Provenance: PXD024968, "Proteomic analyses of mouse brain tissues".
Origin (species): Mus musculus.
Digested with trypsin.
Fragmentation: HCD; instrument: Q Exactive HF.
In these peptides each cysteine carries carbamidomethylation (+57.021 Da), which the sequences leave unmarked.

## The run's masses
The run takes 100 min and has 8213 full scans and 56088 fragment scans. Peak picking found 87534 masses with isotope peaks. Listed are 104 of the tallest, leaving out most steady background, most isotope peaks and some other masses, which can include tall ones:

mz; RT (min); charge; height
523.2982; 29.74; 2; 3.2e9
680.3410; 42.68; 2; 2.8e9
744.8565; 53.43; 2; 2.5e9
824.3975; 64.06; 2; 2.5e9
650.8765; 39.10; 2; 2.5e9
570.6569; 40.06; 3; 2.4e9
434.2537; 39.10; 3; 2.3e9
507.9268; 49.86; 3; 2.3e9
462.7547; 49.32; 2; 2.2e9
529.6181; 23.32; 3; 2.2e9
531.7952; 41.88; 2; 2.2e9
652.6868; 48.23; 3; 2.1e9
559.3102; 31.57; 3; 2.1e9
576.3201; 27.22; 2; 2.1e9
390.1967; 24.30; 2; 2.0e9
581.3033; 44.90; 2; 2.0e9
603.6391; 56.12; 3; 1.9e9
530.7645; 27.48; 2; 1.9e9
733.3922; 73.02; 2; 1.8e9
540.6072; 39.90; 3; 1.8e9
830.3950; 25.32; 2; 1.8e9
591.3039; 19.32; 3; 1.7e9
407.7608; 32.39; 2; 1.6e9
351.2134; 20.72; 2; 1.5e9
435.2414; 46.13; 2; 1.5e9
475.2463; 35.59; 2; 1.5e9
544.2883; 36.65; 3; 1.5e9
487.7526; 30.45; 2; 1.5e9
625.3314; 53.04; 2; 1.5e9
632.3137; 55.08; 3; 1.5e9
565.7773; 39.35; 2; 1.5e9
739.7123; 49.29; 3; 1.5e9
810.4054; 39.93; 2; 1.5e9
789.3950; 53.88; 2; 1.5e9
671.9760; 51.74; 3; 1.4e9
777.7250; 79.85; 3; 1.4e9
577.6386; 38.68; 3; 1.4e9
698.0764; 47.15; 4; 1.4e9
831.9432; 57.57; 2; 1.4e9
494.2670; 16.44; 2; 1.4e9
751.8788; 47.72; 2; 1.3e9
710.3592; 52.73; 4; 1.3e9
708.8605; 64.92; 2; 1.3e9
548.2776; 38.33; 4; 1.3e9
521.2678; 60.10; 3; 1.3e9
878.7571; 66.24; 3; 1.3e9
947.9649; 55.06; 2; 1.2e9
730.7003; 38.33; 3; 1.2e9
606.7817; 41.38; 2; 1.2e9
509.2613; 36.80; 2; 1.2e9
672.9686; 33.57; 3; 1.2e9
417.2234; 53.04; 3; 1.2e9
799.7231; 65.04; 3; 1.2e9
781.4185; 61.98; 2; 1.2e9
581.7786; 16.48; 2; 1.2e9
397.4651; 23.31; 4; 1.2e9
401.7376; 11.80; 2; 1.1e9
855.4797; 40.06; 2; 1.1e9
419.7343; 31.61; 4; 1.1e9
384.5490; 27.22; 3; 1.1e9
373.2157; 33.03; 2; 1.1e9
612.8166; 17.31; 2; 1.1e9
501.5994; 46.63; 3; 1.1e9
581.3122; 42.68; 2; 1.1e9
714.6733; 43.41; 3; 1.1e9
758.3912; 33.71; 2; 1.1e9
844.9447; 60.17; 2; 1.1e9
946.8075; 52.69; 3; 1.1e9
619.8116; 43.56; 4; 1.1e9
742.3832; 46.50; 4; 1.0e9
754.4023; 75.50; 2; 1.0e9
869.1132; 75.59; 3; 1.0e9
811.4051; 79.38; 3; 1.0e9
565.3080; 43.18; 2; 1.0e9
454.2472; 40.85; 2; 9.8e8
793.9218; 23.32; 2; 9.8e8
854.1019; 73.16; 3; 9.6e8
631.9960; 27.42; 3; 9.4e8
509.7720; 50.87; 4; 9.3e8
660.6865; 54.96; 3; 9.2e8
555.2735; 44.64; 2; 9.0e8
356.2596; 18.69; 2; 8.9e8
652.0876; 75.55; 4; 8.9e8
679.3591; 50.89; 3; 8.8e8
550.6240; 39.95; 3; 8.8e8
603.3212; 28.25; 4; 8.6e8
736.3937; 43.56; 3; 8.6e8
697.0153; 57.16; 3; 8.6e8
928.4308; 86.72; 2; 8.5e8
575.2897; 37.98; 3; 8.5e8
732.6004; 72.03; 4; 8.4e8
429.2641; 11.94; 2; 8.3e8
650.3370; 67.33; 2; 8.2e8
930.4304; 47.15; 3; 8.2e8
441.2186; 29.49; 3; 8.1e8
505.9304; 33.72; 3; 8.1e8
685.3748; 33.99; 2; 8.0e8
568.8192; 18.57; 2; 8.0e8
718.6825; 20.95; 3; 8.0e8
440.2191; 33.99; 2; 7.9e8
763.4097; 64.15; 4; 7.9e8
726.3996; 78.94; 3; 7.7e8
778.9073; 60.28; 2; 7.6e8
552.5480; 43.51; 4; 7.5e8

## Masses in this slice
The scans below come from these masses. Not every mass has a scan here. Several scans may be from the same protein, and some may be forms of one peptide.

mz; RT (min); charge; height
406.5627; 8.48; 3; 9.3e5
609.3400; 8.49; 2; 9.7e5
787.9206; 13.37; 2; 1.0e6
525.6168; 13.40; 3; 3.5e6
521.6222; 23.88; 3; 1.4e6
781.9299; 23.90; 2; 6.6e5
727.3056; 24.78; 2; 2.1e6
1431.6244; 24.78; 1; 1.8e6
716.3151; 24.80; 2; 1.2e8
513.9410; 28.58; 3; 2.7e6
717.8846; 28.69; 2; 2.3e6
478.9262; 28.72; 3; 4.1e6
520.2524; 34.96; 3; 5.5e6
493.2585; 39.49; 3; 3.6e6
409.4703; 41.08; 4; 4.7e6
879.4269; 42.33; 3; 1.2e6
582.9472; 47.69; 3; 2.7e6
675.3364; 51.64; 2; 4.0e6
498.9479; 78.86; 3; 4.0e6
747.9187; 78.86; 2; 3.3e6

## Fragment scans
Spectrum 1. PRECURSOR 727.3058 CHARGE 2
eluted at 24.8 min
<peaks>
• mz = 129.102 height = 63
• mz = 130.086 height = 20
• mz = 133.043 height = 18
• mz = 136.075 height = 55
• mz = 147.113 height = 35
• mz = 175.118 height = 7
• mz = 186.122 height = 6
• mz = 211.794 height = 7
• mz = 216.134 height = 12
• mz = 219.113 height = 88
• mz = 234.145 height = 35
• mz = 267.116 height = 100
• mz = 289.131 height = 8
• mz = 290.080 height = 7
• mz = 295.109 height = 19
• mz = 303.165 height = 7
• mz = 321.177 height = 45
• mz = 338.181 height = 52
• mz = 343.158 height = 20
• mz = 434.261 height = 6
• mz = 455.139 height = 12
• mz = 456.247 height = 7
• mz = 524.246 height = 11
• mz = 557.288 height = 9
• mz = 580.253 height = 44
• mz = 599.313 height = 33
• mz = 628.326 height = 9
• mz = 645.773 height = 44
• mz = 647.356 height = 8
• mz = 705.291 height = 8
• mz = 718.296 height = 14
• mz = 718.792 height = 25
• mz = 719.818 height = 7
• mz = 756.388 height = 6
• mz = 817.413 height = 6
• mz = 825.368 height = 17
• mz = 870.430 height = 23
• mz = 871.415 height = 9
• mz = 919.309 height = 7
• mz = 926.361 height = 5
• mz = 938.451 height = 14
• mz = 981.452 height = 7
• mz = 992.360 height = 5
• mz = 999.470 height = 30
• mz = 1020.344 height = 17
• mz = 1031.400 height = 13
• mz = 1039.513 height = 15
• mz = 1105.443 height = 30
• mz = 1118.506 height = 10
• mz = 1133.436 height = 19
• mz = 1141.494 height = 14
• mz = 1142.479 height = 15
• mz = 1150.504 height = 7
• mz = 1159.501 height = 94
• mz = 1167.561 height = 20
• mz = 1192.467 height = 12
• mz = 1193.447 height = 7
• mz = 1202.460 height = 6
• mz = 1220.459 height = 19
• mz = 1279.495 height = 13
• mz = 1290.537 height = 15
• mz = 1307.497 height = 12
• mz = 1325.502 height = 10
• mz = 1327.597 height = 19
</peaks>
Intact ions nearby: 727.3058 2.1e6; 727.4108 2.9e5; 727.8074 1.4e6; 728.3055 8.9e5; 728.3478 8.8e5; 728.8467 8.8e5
Putative peptide: no confident match

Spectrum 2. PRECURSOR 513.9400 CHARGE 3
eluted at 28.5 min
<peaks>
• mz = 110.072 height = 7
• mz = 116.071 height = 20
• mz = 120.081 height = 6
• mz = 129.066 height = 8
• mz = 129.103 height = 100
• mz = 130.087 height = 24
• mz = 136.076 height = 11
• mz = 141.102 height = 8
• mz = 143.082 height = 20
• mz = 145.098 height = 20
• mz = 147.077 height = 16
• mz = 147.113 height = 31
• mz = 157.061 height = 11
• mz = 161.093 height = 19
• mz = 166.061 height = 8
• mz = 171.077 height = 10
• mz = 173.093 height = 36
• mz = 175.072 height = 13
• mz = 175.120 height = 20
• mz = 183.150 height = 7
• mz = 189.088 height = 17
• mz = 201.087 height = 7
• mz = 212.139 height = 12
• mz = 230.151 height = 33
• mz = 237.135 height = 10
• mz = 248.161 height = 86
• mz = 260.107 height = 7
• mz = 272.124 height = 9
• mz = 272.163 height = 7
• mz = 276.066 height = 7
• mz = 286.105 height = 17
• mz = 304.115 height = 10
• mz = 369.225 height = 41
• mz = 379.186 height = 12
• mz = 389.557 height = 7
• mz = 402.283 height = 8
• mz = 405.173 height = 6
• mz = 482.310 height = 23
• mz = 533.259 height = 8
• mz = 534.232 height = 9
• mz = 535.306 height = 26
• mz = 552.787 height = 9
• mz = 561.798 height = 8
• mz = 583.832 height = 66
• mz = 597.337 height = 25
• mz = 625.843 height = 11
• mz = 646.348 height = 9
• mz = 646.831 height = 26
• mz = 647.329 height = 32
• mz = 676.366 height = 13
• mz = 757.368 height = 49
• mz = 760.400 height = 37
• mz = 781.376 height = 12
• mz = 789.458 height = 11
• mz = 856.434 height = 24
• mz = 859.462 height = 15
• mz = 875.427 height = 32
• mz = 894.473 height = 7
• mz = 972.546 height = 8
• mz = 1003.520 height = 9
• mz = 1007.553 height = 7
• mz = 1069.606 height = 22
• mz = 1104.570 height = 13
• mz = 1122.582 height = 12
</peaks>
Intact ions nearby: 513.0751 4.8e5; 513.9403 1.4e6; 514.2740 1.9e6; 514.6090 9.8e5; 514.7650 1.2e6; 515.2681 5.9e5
Putative peptide: STTKDLLFRDDTK
Estimated probability: 0.99
From: Serotransferrin (Tf, Q921I1)
Identified fragments: y2-NH3 2+ at 116.071, immonium F at 120.081, y1-H2O at 129.103, y1-NH3 at 130.087, y1 at 147.113, a2 at 161.093, b2-H2O at 171.077, y3-H2O 2+ at 173.093, b2 at 189.088, y2-H2O at 230.151, y2 at 248.161, b3-H2O at 272.124, b5 at 533.259, int(FRDD) at 534.232, y9-H2O 2+ at 552.787, y9 2+ at 561.798, y10 2+ at 625.843, b6 at 646.348, b11 2+ at 646.831, b11 2+ M+1 at 647.329, y11 2+ at 676.366, y7 at 894.473, y8 at 1007.553, y9-H2O at 1104.570, y9 at 1122.582

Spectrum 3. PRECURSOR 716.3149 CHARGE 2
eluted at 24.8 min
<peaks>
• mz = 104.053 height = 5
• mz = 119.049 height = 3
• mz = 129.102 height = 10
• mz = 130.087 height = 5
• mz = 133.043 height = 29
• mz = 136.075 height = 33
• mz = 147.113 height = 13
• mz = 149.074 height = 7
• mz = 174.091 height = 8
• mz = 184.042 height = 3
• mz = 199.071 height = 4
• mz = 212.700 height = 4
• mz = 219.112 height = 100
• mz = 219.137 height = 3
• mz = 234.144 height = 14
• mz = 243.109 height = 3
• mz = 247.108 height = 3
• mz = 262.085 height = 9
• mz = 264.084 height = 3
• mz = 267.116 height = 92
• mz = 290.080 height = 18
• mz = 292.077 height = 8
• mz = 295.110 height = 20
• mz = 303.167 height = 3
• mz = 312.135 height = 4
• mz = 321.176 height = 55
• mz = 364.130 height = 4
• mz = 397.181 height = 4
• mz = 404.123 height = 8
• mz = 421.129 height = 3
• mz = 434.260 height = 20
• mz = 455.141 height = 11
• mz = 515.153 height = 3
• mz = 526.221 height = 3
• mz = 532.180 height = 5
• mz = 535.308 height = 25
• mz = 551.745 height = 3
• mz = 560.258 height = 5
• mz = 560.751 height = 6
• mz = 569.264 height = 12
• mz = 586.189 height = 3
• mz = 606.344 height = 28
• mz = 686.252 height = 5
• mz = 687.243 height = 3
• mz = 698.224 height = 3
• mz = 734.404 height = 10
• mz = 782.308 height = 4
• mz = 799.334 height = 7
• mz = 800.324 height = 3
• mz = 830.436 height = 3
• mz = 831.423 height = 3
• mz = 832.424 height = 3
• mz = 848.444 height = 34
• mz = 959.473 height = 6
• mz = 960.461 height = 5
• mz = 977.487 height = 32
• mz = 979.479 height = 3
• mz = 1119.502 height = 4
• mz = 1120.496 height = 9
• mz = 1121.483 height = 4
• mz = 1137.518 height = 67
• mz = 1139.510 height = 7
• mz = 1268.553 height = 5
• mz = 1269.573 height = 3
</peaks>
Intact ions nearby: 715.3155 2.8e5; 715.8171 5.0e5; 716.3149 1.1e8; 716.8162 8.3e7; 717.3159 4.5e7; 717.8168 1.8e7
Putative peptide: YMCENQATISSK
Estimated probability: 0.99
From: Albumin (Alb, P07724)
Identified fragments: immonium M at 104.053, y1-H2O at 129.102, y1-NH3 at 130.087, immonium C(cam) at 133.043, immonium Y at 136.075, y1 at 147.113, y2 at 234.144, int(NQ) at 243.109, int(CE-CO) at 262.085, int(MC-CO) at 264.084, a2 at 267.116, int(CE) at 290.080, int(MC) at 292.077, b2 at 295.110, y3-H2O at 303.167, y3 at 321.176, int(CEN) at 404.123, y4 at 434.260, b3 at 455.141, int(CENQ) at 532.180, y5 at 535.308, y10-H2O 2+ at 560.258, y10-NH3 2+ at 560.751, y10 2+ at 569.264, y6 at 606.344, b5 at 698.224, y7 at 734.404, y8-H2O at 830.436, y8-NH3 at 831.423, y8 at 848.444, y9-H2O at 959.473, y9-NH3 at 960.461, y9 at 977.487, y10-H2O at 1119.502, y10-NH3 at 1120.496, y10 at 1137.518, y11 at 1268.553

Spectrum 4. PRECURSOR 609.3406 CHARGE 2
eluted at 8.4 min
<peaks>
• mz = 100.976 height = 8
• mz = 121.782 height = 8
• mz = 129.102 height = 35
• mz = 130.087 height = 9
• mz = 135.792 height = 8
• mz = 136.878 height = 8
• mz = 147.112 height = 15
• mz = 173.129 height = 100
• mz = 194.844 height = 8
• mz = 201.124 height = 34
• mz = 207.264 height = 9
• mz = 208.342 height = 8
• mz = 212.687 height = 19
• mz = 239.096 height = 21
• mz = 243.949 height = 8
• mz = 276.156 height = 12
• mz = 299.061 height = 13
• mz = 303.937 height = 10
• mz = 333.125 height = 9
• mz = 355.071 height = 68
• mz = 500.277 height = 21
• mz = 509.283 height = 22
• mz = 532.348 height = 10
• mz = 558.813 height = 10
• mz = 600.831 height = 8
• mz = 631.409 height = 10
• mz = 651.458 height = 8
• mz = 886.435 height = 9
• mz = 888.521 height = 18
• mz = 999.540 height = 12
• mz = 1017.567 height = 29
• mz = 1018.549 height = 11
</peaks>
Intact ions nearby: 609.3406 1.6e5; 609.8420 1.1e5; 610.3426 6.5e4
Putative peptide: TVEQEVKKEK
Estimated probability: 0.99
From: Triadin (Trdn, E9Q9K5)
Identified fragments: y1-H2O at 129.102, y1-NH3 at 130.087, y1 at 147.112, a2 at 173.129, b2 at 201.124, y2 at 276.156, y8-H2O 2+ at 500.277, y8 2+ at 509.283, y4 at 532.348, y9 2+ at 558.813, precursor-NH3 2+ at 600.831, y5 at 631.409, y7 at 888.521, y8-H2O at 999.540, y8 at 1017.567

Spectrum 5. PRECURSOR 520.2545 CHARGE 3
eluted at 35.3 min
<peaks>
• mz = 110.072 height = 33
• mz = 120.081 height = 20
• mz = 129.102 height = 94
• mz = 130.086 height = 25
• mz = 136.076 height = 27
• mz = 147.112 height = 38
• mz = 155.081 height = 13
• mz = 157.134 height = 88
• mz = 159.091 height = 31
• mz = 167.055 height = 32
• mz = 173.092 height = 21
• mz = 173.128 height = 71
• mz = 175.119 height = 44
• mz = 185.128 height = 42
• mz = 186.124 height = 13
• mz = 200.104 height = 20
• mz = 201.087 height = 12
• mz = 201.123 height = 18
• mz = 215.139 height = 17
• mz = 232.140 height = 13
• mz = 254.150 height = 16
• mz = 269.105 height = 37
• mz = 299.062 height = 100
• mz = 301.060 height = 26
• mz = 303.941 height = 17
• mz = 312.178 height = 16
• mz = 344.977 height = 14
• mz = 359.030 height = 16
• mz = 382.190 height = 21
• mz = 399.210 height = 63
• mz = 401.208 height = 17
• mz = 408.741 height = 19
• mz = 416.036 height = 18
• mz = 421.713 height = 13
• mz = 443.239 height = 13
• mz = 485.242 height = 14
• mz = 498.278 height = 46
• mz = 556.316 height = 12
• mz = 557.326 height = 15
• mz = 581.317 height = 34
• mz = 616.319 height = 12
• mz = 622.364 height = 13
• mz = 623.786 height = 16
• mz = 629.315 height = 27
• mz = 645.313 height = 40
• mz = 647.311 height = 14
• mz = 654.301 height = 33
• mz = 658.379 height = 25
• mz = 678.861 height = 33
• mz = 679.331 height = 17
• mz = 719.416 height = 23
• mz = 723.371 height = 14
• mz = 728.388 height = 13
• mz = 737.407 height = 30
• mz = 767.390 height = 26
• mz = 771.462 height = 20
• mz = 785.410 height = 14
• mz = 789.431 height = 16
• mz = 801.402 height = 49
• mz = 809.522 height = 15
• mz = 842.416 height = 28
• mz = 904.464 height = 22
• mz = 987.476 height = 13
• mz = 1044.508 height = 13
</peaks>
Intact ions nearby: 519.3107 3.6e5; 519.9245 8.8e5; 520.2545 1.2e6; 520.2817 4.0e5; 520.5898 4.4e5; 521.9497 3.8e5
Putative peptide: unknown

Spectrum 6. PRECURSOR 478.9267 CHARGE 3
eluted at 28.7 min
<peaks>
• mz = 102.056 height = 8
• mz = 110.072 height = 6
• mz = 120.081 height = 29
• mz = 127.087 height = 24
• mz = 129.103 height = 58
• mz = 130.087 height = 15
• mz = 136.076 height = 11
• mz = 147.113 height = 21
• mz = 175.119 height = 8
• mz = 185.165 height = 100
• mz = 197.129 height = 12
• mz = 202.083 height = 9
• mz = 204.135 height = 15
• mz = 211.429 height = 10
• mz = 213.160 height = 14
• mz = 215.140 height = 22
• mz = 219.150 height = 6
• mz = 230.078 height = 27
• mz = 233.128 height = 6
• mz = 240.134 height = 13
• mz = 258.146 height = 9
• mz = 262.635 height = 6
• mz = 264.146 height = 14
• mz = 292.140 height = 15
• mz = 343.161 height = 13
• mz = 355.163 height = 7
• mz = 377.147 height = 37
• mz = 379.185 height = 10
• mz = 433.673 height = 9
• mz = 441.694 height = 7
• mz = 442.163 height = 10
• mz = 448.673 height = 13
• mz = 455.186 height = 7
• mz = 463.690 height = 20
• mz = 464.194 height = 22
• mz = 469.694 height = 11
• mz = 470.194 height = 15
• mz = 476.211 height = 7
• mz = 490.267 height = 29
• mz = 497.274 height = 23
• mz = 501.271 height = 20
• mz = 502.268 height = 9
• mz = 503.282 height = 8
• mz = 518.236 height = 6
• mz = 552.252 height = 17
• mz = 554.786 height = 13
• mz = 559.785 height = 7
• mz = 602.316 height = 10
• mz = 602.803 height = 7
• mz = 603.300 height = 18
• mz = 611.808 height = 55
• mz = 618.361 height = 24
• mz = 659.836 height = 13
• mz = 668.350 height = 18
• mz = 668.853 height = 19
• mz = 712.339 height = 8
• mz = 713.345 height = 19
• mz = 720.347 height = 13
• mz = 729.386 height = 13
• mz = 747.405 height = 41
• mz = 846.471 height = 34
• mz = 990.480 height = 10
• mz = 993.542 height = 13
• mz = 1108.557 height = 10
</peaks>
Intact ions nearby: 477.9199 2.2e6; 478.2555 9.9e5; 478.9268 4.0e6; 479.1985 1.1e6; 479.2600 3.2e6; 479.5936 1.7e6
Putative peptide: VINDFVEKGTQGK
Estimated probability: 0.90
From: Alpha-1-antitrypsin 1-2 (Serpina1b, P22599) (or a close relative)
Identified fragments: immonium E at 102.056, immonium F at 120.081, y1-H2O at 129.103, y1-NH3 at 130.087, y1 at 147.113, a2 at 185.165, int(ND-CO) at 202.083, y2 at 204.135, b2 at 213.160, int(ND) at 230.078, int(EK-H2O) at 240.134, int(EK) at 258.146, int(IND) at 343.161, int(NDF) at 377.147, int(NDFV) at 476.211, y5 at 490.267, y9 2+ at 497.274, y10 2+ at 554.786, y11-H2O 2+ at 602.803, y11-NH3 2+ at 603.300, y11 2+ at 611.808, y6 at 618.361, y12-NH3 2+ at 659.836, y12 2+ at 668.350, y12 2+ M+1 at 668.853, y7-H2O at 729.386, y7 at 747.405, y8 at 846.471, y9 at 993.542, y10 at 1108.557

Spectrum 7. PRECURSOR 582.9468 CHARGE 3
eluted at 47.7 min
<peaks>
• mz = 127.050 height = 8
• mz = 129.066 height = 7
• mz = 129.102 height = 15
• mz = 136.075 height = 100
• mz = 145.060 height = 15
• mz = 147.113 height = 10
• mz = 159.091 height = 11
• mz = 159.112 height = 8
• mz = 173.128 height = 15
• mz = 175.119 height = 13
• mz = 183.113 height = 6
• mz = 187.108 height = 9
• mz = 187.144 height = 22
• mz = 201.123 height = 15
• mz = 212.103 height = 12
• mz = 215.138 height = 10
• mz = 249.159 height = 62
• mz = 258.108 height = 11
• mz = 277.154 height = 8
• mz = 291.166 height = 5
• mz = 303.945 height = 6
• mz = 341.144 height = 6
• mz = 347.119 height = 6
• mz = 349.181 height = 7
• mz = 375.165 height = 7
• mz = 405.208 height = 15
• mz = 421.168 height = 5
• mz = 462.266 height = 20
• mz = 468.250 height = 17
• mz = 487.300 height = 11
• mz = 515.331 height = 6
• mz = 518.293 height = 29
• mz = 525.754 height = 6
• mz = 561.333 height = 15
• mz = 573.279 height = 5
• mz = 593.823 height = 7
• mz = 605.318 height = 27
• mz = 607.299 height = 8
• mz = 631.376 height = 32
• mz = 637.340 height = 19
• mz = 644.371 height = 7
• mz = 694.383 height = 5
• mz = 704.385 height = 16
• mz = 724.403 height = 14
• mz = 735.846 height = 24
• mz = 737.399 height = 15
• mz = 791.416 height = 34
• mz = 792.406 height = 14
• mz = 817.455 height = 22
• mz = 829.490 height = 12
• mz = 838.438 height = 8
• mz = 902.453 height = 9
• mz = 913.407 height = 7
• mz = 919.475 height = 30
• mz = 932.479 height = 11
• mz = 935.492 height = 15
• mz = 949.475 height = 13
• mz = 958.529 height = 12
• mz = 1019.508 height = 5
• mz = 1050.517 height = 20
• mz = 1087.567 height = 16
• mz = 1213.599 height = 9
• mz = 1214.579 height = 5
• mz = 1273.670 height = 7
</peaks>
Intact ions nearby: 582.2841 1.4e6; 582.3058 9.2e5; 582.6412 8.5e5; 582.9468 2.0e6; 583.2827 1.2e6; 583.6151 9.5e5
Putative peptide: YLGAEYMQSVGNMRK
Estimated probability: 0.99
From: Serotransferrin (Tf, Q921I1)
Identified fragments: y1-H2O at 129.102, immonium Y at 136.075, y1 at 147.113, a2 at 249.159, int(GAE) at 258.108, b2 at 277.154, b4 at 405.208, int(GAEY) at 421.168, y9 2+ at 525.754, y5 at 605.318, y10 2+ at 607.299, y6 at 704.385, y13 2+ at 735.846, y7 at 791.416, y8-NH3 at 902.453, y8 at 919.475, y9 at 1050.517, y10 at 1213.599

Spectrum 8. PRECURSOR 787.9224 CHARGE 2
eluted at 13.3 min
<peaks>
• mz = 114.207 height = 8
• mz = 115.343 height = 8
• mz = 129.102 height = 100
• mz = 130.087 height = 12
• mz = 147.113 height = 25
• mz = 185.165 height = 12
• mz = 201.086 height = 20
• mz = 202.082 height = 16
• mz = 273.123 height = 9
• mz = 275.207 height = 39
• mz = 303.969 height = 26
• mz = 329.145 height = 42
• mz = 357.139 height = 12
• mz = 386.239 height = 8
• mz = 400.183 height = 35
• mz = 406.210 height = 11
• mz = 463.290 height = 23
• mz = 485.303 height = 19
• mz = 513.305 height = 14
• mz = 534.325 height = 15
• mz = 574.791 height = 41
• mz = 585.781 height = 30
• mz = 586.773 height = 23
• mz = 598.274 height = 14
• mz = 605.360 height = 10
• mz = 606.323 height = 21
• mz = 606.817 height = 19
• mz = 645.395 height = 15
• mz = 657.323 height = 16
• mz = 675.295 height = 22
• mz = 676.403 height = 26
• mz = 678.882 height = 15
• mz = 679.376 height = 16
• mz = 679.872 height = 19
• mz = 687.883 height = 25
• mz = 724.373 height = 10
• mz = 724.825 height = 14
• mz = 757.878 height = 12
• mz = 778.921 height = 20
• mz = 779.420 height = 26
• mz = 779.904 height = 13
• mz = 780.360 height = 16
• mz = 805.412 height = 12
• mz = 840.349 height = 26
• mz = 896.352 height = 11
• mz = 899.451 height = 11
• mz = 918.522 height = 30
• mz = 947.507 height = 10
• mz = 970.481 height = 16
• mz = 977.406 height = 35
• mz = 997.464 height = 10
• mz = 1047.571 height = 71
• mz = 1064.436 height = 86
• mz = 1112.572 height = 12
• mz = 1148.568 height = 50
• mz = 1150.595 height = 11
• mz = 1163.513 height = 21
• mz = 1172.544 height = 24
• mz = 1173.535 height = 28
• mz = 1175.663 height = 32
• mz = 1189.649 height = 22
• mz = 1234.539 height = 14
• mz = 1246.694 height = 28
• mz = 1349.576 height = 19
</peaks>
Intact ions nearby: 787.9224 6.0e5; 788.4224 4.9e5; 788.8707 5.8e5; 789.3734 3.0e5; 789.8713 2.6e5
Putative peptide: AEQAKEEIAAASTKK
Estimated probability: 0.99
From: Triadin (Trdn, E9Q9K5)
Identified fragments: y1-H2O at 129.102, y1-NH3 at 130.087, y1 at 147.113, b2 at 201.086, y2 at 275.207, b3 at 329.145, y8-H2O 2+ at 386.239, b4 at 400.183, y4 at 463.290, y5 at 534.325, y6 at 605.360, b6 at 657.323, y7 at 676.403, y13-H2O 2+ at 678.882, y13-NH3 2+ at 679.376, y13-NH3 2+ M+1 at 679.872, y13 2+ at 687.883, precursor-H2O 2+ at 778.921, precursor-NH3 2+ at 779.420, b8 at 899.451, y9 at 918.522, b9 at 970.481, y10 at 1047.571, b11 at 1112.572, y11 at 1175.663, y12 at 1246.694
Probable second peptide in the scan: KVDAVSHMESSGSSR (2+), giving b5 at 513.305, y8 at 840.349, y9 at 977.406, y10 at 1064.436, y11 at 1163.513, y13 at 1349.576

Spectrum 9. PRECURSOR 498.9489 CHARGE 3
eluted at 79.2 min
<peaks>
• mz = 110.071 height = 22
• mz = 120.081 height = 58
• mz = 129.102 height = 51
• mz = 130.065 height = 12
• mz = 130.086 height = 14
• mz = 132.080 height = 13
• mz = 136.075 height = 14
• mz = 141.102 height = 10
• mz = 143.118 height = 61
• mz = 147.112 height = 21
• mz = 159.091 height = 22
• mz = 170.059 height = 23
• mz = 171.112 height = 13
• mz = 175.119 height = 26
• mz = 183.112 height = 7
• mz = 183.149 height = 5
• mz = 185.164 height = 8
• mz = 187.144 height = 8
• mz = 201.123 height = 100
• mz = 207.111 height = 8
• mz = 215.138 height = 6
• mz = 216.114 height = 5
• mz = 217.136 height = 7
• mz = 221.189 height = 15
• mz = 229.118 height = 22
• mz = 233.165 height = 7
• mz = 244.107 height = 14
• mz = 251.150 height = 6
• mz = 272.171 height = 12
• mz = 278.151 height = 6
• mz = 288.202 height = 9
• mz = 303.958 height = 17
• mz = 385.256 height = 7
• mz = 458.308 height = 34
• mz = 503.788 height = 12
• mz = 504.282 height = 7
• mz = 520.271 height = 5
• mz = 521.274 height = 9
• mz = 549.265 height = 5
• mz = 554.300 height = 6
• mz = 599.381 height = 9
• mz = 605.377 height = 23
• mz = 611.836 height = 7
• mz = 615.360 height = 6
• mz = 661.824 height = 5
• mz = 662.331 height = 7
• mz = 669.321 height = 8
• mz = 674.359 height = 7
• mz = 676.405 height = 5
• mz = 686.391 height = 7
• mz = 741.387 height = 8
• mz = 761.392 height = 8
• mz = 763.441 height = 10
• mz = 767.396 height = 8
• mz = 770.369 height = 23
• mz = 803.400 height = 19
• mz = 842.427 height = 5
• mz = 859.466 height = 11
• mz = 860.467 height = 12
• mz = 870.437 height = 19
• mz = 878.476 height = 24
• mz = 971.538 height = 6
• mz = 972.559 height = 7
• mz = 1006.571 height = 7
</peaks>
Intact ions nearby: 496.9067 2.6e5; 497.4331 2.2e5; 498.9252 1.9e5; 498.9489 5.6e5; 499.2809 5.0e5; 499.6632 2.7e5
Putative peptide: DLLFKDSAFGLLR
Estimated probability: 0.99
From: Serotransferrin (Tf, Q921I1)
Identified fragments: immonium F at 120.081, y1 at 175.119, a2 at 201.123, b2 at 229.118, y2 at 288.202, y4 at 458.308, y9 2+ at 503.788, int(LFKD) at 504.282, y5 at 605.377, y7 at 763.441, y8-H2O at 860.467, y8 at 878.476, y9 at 1006.571

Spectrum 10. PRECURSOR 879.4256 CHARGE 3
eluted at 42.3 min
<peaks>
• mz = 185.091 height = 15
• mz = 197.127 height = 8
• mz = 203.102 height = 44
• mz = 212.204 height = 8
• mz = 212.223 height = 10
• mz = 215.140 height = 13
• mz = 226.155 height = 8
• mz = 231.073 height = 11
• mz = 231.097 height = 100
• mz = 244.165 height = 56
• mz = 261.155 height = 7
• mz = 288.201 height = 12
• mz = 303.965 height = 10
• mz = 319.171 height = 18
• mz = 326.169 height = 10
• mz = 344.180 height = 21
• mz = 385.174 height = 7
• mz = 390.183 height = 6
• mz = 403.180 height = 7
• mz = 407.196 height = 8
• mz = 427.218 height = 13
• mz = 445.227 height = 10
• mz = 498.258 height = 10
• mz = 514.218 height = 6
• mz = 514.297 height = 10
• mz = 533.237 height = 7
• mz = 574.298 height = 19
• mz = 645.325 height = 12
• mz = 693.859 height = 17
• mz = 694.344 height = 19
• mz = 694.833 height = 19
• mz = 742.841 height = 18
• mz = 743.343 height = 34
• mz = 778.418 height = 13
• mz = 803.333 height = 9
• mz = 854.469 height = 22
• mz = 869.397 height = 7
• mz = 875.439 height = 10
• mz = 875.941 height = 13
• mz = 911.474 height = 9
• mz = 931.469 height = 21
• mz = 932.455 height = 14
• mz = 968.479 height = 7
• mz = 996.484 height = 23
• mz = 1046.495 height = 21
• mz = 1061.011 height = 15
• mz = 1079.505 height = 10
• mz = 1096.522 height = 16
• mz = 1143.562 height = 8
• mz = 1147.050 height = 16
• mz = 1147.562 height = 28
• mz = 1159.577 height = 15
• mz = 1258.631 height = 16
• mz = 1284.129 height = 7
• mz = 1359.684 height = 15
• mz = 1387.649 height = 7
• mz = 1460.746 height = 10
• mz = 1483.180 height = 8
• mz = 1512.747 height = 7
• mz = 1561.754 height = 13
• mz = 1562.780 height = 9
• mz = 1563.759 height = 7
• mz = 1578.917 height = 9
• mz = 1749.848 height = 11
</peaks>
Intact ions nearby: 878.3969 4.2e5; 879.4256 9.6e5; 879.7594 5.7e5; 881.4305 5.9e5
Putative peptide: TEITAEGNASTTTTVIDNKN[Deamidated]GCIPK
Estimated probability: 0.85
Alternative assignments: TEITAEGNASTTTTVIDN[Deamidated]KNGCIPK, probability 0.15
Localization is not certain.
From: Triadin (Trdn, E9Q9K5)
Identified fragments under the best match: int(IT-H2O) at 197.127, a2 at 203.102, int(IT) at 215.140, y2-H2O at 226.155, b2 at 231.097, y2 at 244.165, b3-H2O at 326.169, b3 at 344.180, b4-H2O at 427.218, b4 at 445.227, b5-H2O at 498.258, y5 at 574.298, b9-H2O at 869.397, y16 2+ at 875.439, y16 2+ M+1 at 875.941, y8 at 931.469, y19 2+ at 996.484, y9 at 1046.495, y20 2+ at 1061.011, y21 2+ at 1096.522, y22 2+ at 1147.050, y10 at 1159.577, y11 at 1258.631, y12 at 1359.684, y13 at 1460.746, y16 at 1749.848

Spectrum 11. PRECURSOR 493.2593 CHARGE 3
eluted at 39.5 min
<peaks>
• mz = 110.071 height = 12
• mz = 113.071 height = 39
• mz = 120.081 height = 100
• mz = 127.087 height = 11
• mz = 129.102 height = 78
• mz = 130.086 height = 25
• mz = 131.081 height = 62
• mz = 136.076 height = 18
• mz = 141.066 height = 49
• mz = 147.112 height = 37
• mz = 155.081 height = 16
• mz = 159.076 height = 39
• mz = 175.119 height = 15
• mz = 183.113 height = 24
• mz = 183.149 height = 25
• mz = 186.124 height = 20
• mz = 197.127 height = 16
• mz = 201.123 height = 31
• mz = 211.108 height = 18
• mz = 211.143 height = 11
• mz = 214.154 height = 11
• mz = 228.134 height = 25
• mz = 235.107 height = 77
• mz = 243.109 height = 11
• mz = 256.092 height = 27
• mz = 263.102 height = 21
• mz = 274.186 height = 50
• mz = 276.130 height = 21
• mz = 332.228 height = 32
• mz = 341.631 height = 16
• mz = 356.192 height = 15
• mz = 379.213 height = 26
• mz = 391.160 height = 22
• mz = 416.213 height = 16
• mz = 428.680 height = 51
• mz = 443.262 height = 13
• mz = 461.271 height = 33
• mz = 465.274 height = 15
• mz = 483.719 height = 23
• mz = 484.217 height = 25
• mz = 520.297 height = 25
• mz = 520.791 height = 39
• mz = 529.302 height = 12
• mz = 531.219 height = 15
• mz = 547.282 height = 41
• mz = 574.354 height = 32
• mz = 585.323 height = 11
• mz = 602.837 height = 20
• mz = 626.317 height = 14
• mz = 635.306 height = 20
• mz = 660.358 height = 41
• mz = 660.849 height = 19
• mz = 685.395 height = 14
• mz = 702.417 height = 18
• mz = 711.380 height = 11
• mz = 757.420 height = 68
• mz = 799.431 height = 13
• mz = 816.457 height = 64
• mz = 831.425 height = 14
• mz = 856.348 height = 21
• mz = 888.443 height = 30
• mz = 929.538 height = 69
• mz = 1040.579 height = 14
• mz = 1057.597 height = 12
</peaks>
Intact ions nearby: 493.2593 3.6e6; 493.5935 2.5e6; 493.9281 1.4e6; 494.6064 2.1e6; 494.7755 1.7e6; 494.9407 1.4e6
Putative peptide: GTDFQLNQLEGKK
Estimated probability: 0.99
From: Serotransferrin (Tf, Q921I1)
Identified fragments: immonium F at 120.081, y1-H2O at 129.102, y1-NH3 at 130.086, a2 at 131.081, b2-H2O at 141.066, y1 at 147.112, b2 at 159.076, int(GK) at 186.124, int(LN) at 228.134, int(DF-CO) at 235.107, int(NQ) at 243.109, b3-H2O at 256.092, int(DF) at 263.102, y3 at 332.228, int(QLN) at 356.192, int(DFQ) at 391.160, y4-H2O at 443.262, y4 at 461.271, y8 2+ at 465.274, y9-H2O 2+ at 520.297, y9-NH3 2+ at 520.791, y9 2+ at 529.302, b5-H2O at 531.219, y5 at 574.354, y10 2+ at 602.837, y6 at 702.417, y7-NH3 at 799.431, y7 at 816.457, y8 at 929.538, y9-NH3 at 1040.579, y9 at 1057.597

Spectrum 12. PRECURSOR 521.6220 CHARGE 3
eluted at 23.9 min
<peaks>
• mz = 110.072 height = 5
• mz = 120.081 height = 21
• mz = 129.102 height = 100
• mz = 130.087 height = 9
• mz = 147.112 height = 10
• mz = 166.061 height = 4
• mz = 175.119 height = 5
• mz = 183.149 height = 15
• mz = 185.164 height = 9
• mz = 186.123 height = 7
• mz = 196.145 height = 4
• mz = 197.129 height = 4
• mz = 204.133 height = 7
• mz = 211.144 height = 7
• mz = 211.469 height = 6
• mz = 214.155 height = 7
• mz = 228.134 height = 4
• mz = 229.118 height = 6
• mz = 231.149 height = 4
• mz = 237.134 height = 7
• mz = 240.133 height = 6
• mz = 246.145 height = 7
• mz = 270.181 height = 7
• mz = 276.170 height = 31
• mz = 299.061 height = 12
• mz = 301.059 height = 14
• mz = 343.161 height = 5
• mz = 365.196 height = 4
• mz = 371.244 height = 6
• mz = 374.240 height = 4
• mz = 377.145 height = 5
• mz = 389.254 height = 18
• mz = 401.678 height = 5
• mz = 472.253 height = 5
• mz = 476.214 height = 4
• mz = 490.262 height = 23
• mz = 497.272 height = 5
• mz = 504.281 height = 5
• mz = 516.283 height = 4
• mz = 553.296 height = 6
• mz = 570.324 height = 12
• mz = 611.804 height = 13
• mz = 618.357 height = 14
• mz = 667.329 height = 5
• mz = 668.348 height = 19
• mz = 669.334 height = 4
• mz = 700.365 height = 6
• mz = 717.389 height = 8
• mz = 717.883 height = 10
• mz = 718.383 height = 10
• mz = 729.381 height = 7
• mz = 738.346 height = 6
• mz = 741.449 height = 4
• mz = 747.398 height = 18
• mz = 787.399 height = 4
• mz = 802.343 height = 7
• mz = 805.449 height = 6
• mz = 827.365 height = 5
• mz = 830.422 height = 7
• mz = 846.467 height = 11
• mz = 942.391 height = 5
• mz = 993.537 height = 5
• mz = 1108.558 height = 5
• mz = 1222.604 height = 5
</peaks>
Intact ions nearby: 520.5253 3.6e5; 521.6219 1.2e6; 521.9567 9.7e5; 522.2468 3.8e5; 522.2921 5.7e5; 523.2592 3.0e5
Against scan 6, the neutral mass is about 128.09 Da heavier. Shared peaks include scan 6's y6, y7, y8, y9, y9 2+, y10, y11 2+ and y12 2+.
Putative peptide: KVINDFVEKGTQGK
Estimated probability: 0.99
From: Alpha-1-antitrypsin 1-2 (Serpina1b, P22599) (or a close relative)
Identified fragments: immonium F at 120.081, y1-H2O at 129.102, y1-NH3 at 130.087, y1 at 147.112, y2-H2O at 186.123, y2 at 204.133, b2-NH3 at 211.144, int(IND) at 343.161, y7-H2O 2+ at 365.196, int(NDF) at 377.145, y5-H2O at 472.253, int(NDFV) at 476.214, y5 at 490.262, y9 2+ at 497.272, int(FVEK) at 504.281, b5-NH3 at 553.296, b5 at 570.324, y11 2+ at 611.804, y6 at 618.357, y12 2+ at 668.348, b6-NH3 at 700.365, b6 at 717.389, y13 2+ at 717.883, y13 2+ M+1 at 718.383, y7-H2O at 729.381, y7 at 747.398, y8 at 846.467, y9 at 993.537, y10 at 1108.558, y11 at 1222.604

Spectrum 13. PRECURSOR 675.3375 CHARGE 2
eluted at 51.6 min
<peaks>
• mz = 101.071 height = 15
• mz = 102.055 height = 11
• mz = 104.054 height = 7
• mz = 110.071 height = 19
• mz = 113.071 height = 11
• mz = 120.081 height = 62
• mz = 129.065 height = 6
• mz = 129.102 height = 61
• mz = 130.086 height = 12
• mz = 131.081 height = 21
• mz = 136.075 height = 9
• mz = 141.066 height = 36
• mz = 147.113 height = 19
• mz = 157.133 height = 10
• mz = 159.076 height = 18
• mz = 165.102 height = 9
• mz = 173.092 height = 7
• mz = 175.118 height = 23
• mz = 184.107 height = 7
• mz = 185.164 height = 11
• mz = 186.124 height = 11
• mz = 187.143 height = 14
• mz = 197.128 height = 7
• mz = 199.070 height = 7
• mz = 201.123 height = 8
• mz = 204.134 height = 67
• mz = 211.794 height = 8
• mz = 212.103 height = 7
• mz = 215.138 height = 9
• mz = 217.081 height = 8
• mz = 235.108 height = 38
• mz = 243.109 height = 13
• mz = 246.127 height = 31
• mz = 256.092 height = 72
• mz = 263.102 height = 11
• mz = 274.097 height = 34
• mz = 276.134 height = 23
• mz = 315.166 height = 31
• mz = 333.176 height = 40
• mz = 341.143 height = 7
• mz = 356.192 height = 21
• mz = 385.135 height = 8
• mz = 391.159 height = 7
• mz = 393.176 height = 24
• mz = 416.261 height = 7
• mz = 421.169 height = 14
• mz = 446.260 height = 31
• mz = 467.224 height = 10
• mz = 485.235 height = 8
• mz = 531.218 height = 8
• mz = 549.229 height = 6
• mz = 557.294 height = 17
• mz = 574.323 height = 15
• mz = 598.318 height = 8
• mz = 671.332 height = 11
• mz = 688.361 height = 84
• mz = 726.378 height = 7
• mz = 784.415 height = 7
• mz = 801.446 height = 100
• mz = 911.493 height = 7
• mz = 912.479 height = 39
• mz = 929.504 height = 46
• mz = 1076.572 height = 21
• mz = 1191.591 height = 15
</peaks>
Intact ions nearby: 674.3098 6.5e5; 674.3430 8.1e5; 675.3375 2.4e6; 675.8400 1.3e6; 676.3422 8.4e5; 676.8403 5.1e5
Relative to scan 11, the neutral mass is about 128.10 Da lighter. Shared peaks include scan 11's b2 and y1. Moved by the same mass: that scan's y3 to 204.134 (y2 here), y4 to 333.176 (y3 here), y5 to 446.260 (y4 here), y6 to 574.323 (y5 here), y7 to 688.361 (y6 here).
Putative peptide: GTDFQLNQLEGK
Estimated probability: 0.99
From: Serotransferrin (Tf, Q921I1)
Identified fragments: immonium Q at 101.071, immonium E at 102.055, immonium F at 120.081, y1-H2O at 129.102, y1-NH3 at 130.086, a2 at 131.081, b2-H2O at 141.066, y1 at 147.113, b2 at 159.076, y2-H2O at 186.124, int(TD-H2O) at 199.070, y2 at 204.134, int(TD) at 217.081, int(DF-CO) at 235.108, int(NQ) at 243.109, b3-H2O at 256.092, int(DF) at 263.102, int(FQ) at 276.134, y3-H2O at 315.166, y3 at 333.176, int(QLN) at 356.192, int(DFQ) at 391.159, a4 at 393.176, b4 at 421.169, y4 at 446.260, int(NQLE) at 485.235, b5-H2O at 531.218, b5 at 549.229, y5-NH3 at 557.294, y5 at 574.323, y6-NH3 at 671.332, y6 at 688.361, y7-NH3 at 784.415, y7 at 801.446, y8-H2O at 911.493, y8-NH3 at 912.479, y8 at 929.504, y9 at 1076.572, y10 at 1191.591

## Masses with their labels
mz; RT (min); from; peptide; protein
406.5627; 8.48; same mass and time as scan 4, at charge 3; TVEQEVKKEK; Trdn
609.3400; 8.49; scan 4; TVEQEVKKEK; Trdn
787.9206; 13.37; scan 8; AEQAKEEIAAASTKK; Trdn
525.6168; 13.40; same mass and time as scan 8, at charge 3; AEQAKEEIAAASTKK; Trdn
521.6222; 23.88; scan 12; KVINDFVEKGTQGK; Serpina1b (or a close relative)
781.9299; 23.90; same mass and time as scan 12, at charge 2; KVINDFVEKGTQGK; Serpina1b (or a close relative)
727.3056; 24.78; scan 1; unknown; -
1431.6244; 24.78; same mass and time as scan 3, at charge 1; YMCENQATISSK; Alb
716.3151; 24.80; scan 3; YMCENQATISSK; Alb
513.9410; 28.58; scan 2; STTKDLLFRDDTK; Tf
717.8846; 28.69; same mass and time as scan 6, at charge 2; VINDFVEKGTQGK; Serpina1b (or a close relative)
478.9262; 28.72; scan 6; VINDFVEKGTQGK; Serpina1b (or a close relative)
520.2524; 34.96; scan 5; unknown; -
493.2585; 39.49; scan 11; GTDFQLNQLEGKK; Tf
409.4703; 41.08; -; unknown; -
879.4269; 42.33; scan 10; TEITAEGNASTTTTVIDNKN[Deamidated]GCIPK (site uncertain); Trdn
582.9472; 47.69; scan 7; YLGAEYMQSVGNMRK; Tf
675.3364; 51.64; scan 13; GTDFQLNQLEGK; Tf
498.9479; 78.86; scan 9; DLLFKDSAFGLLR; Tf
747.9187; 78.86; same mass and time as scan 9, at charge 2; DLLFKDSAFGLLR; Tf

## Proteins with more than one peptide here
- Scans 2, 7, 9, 11 and 13: 5 peptides of Serotransferrin (Tf, Q921I1). These scans cover residues 123-135, 311-323, 642-654 and 668-682 of its 697 residues.
- Scans 4, 8 and 10: 3 peptides of Triadin (Trdn, E9Q9K5). These scans cover residues 2-26, 420-434 and 446-455 of its 693 residues.
- Scans 6 and 12: 2 peptides of Alpha-1-antitrypsin 1-2 (Serpina1b, P22599). These scans cover residues 173-186 of its 413 residues. Each could also come from a close relative.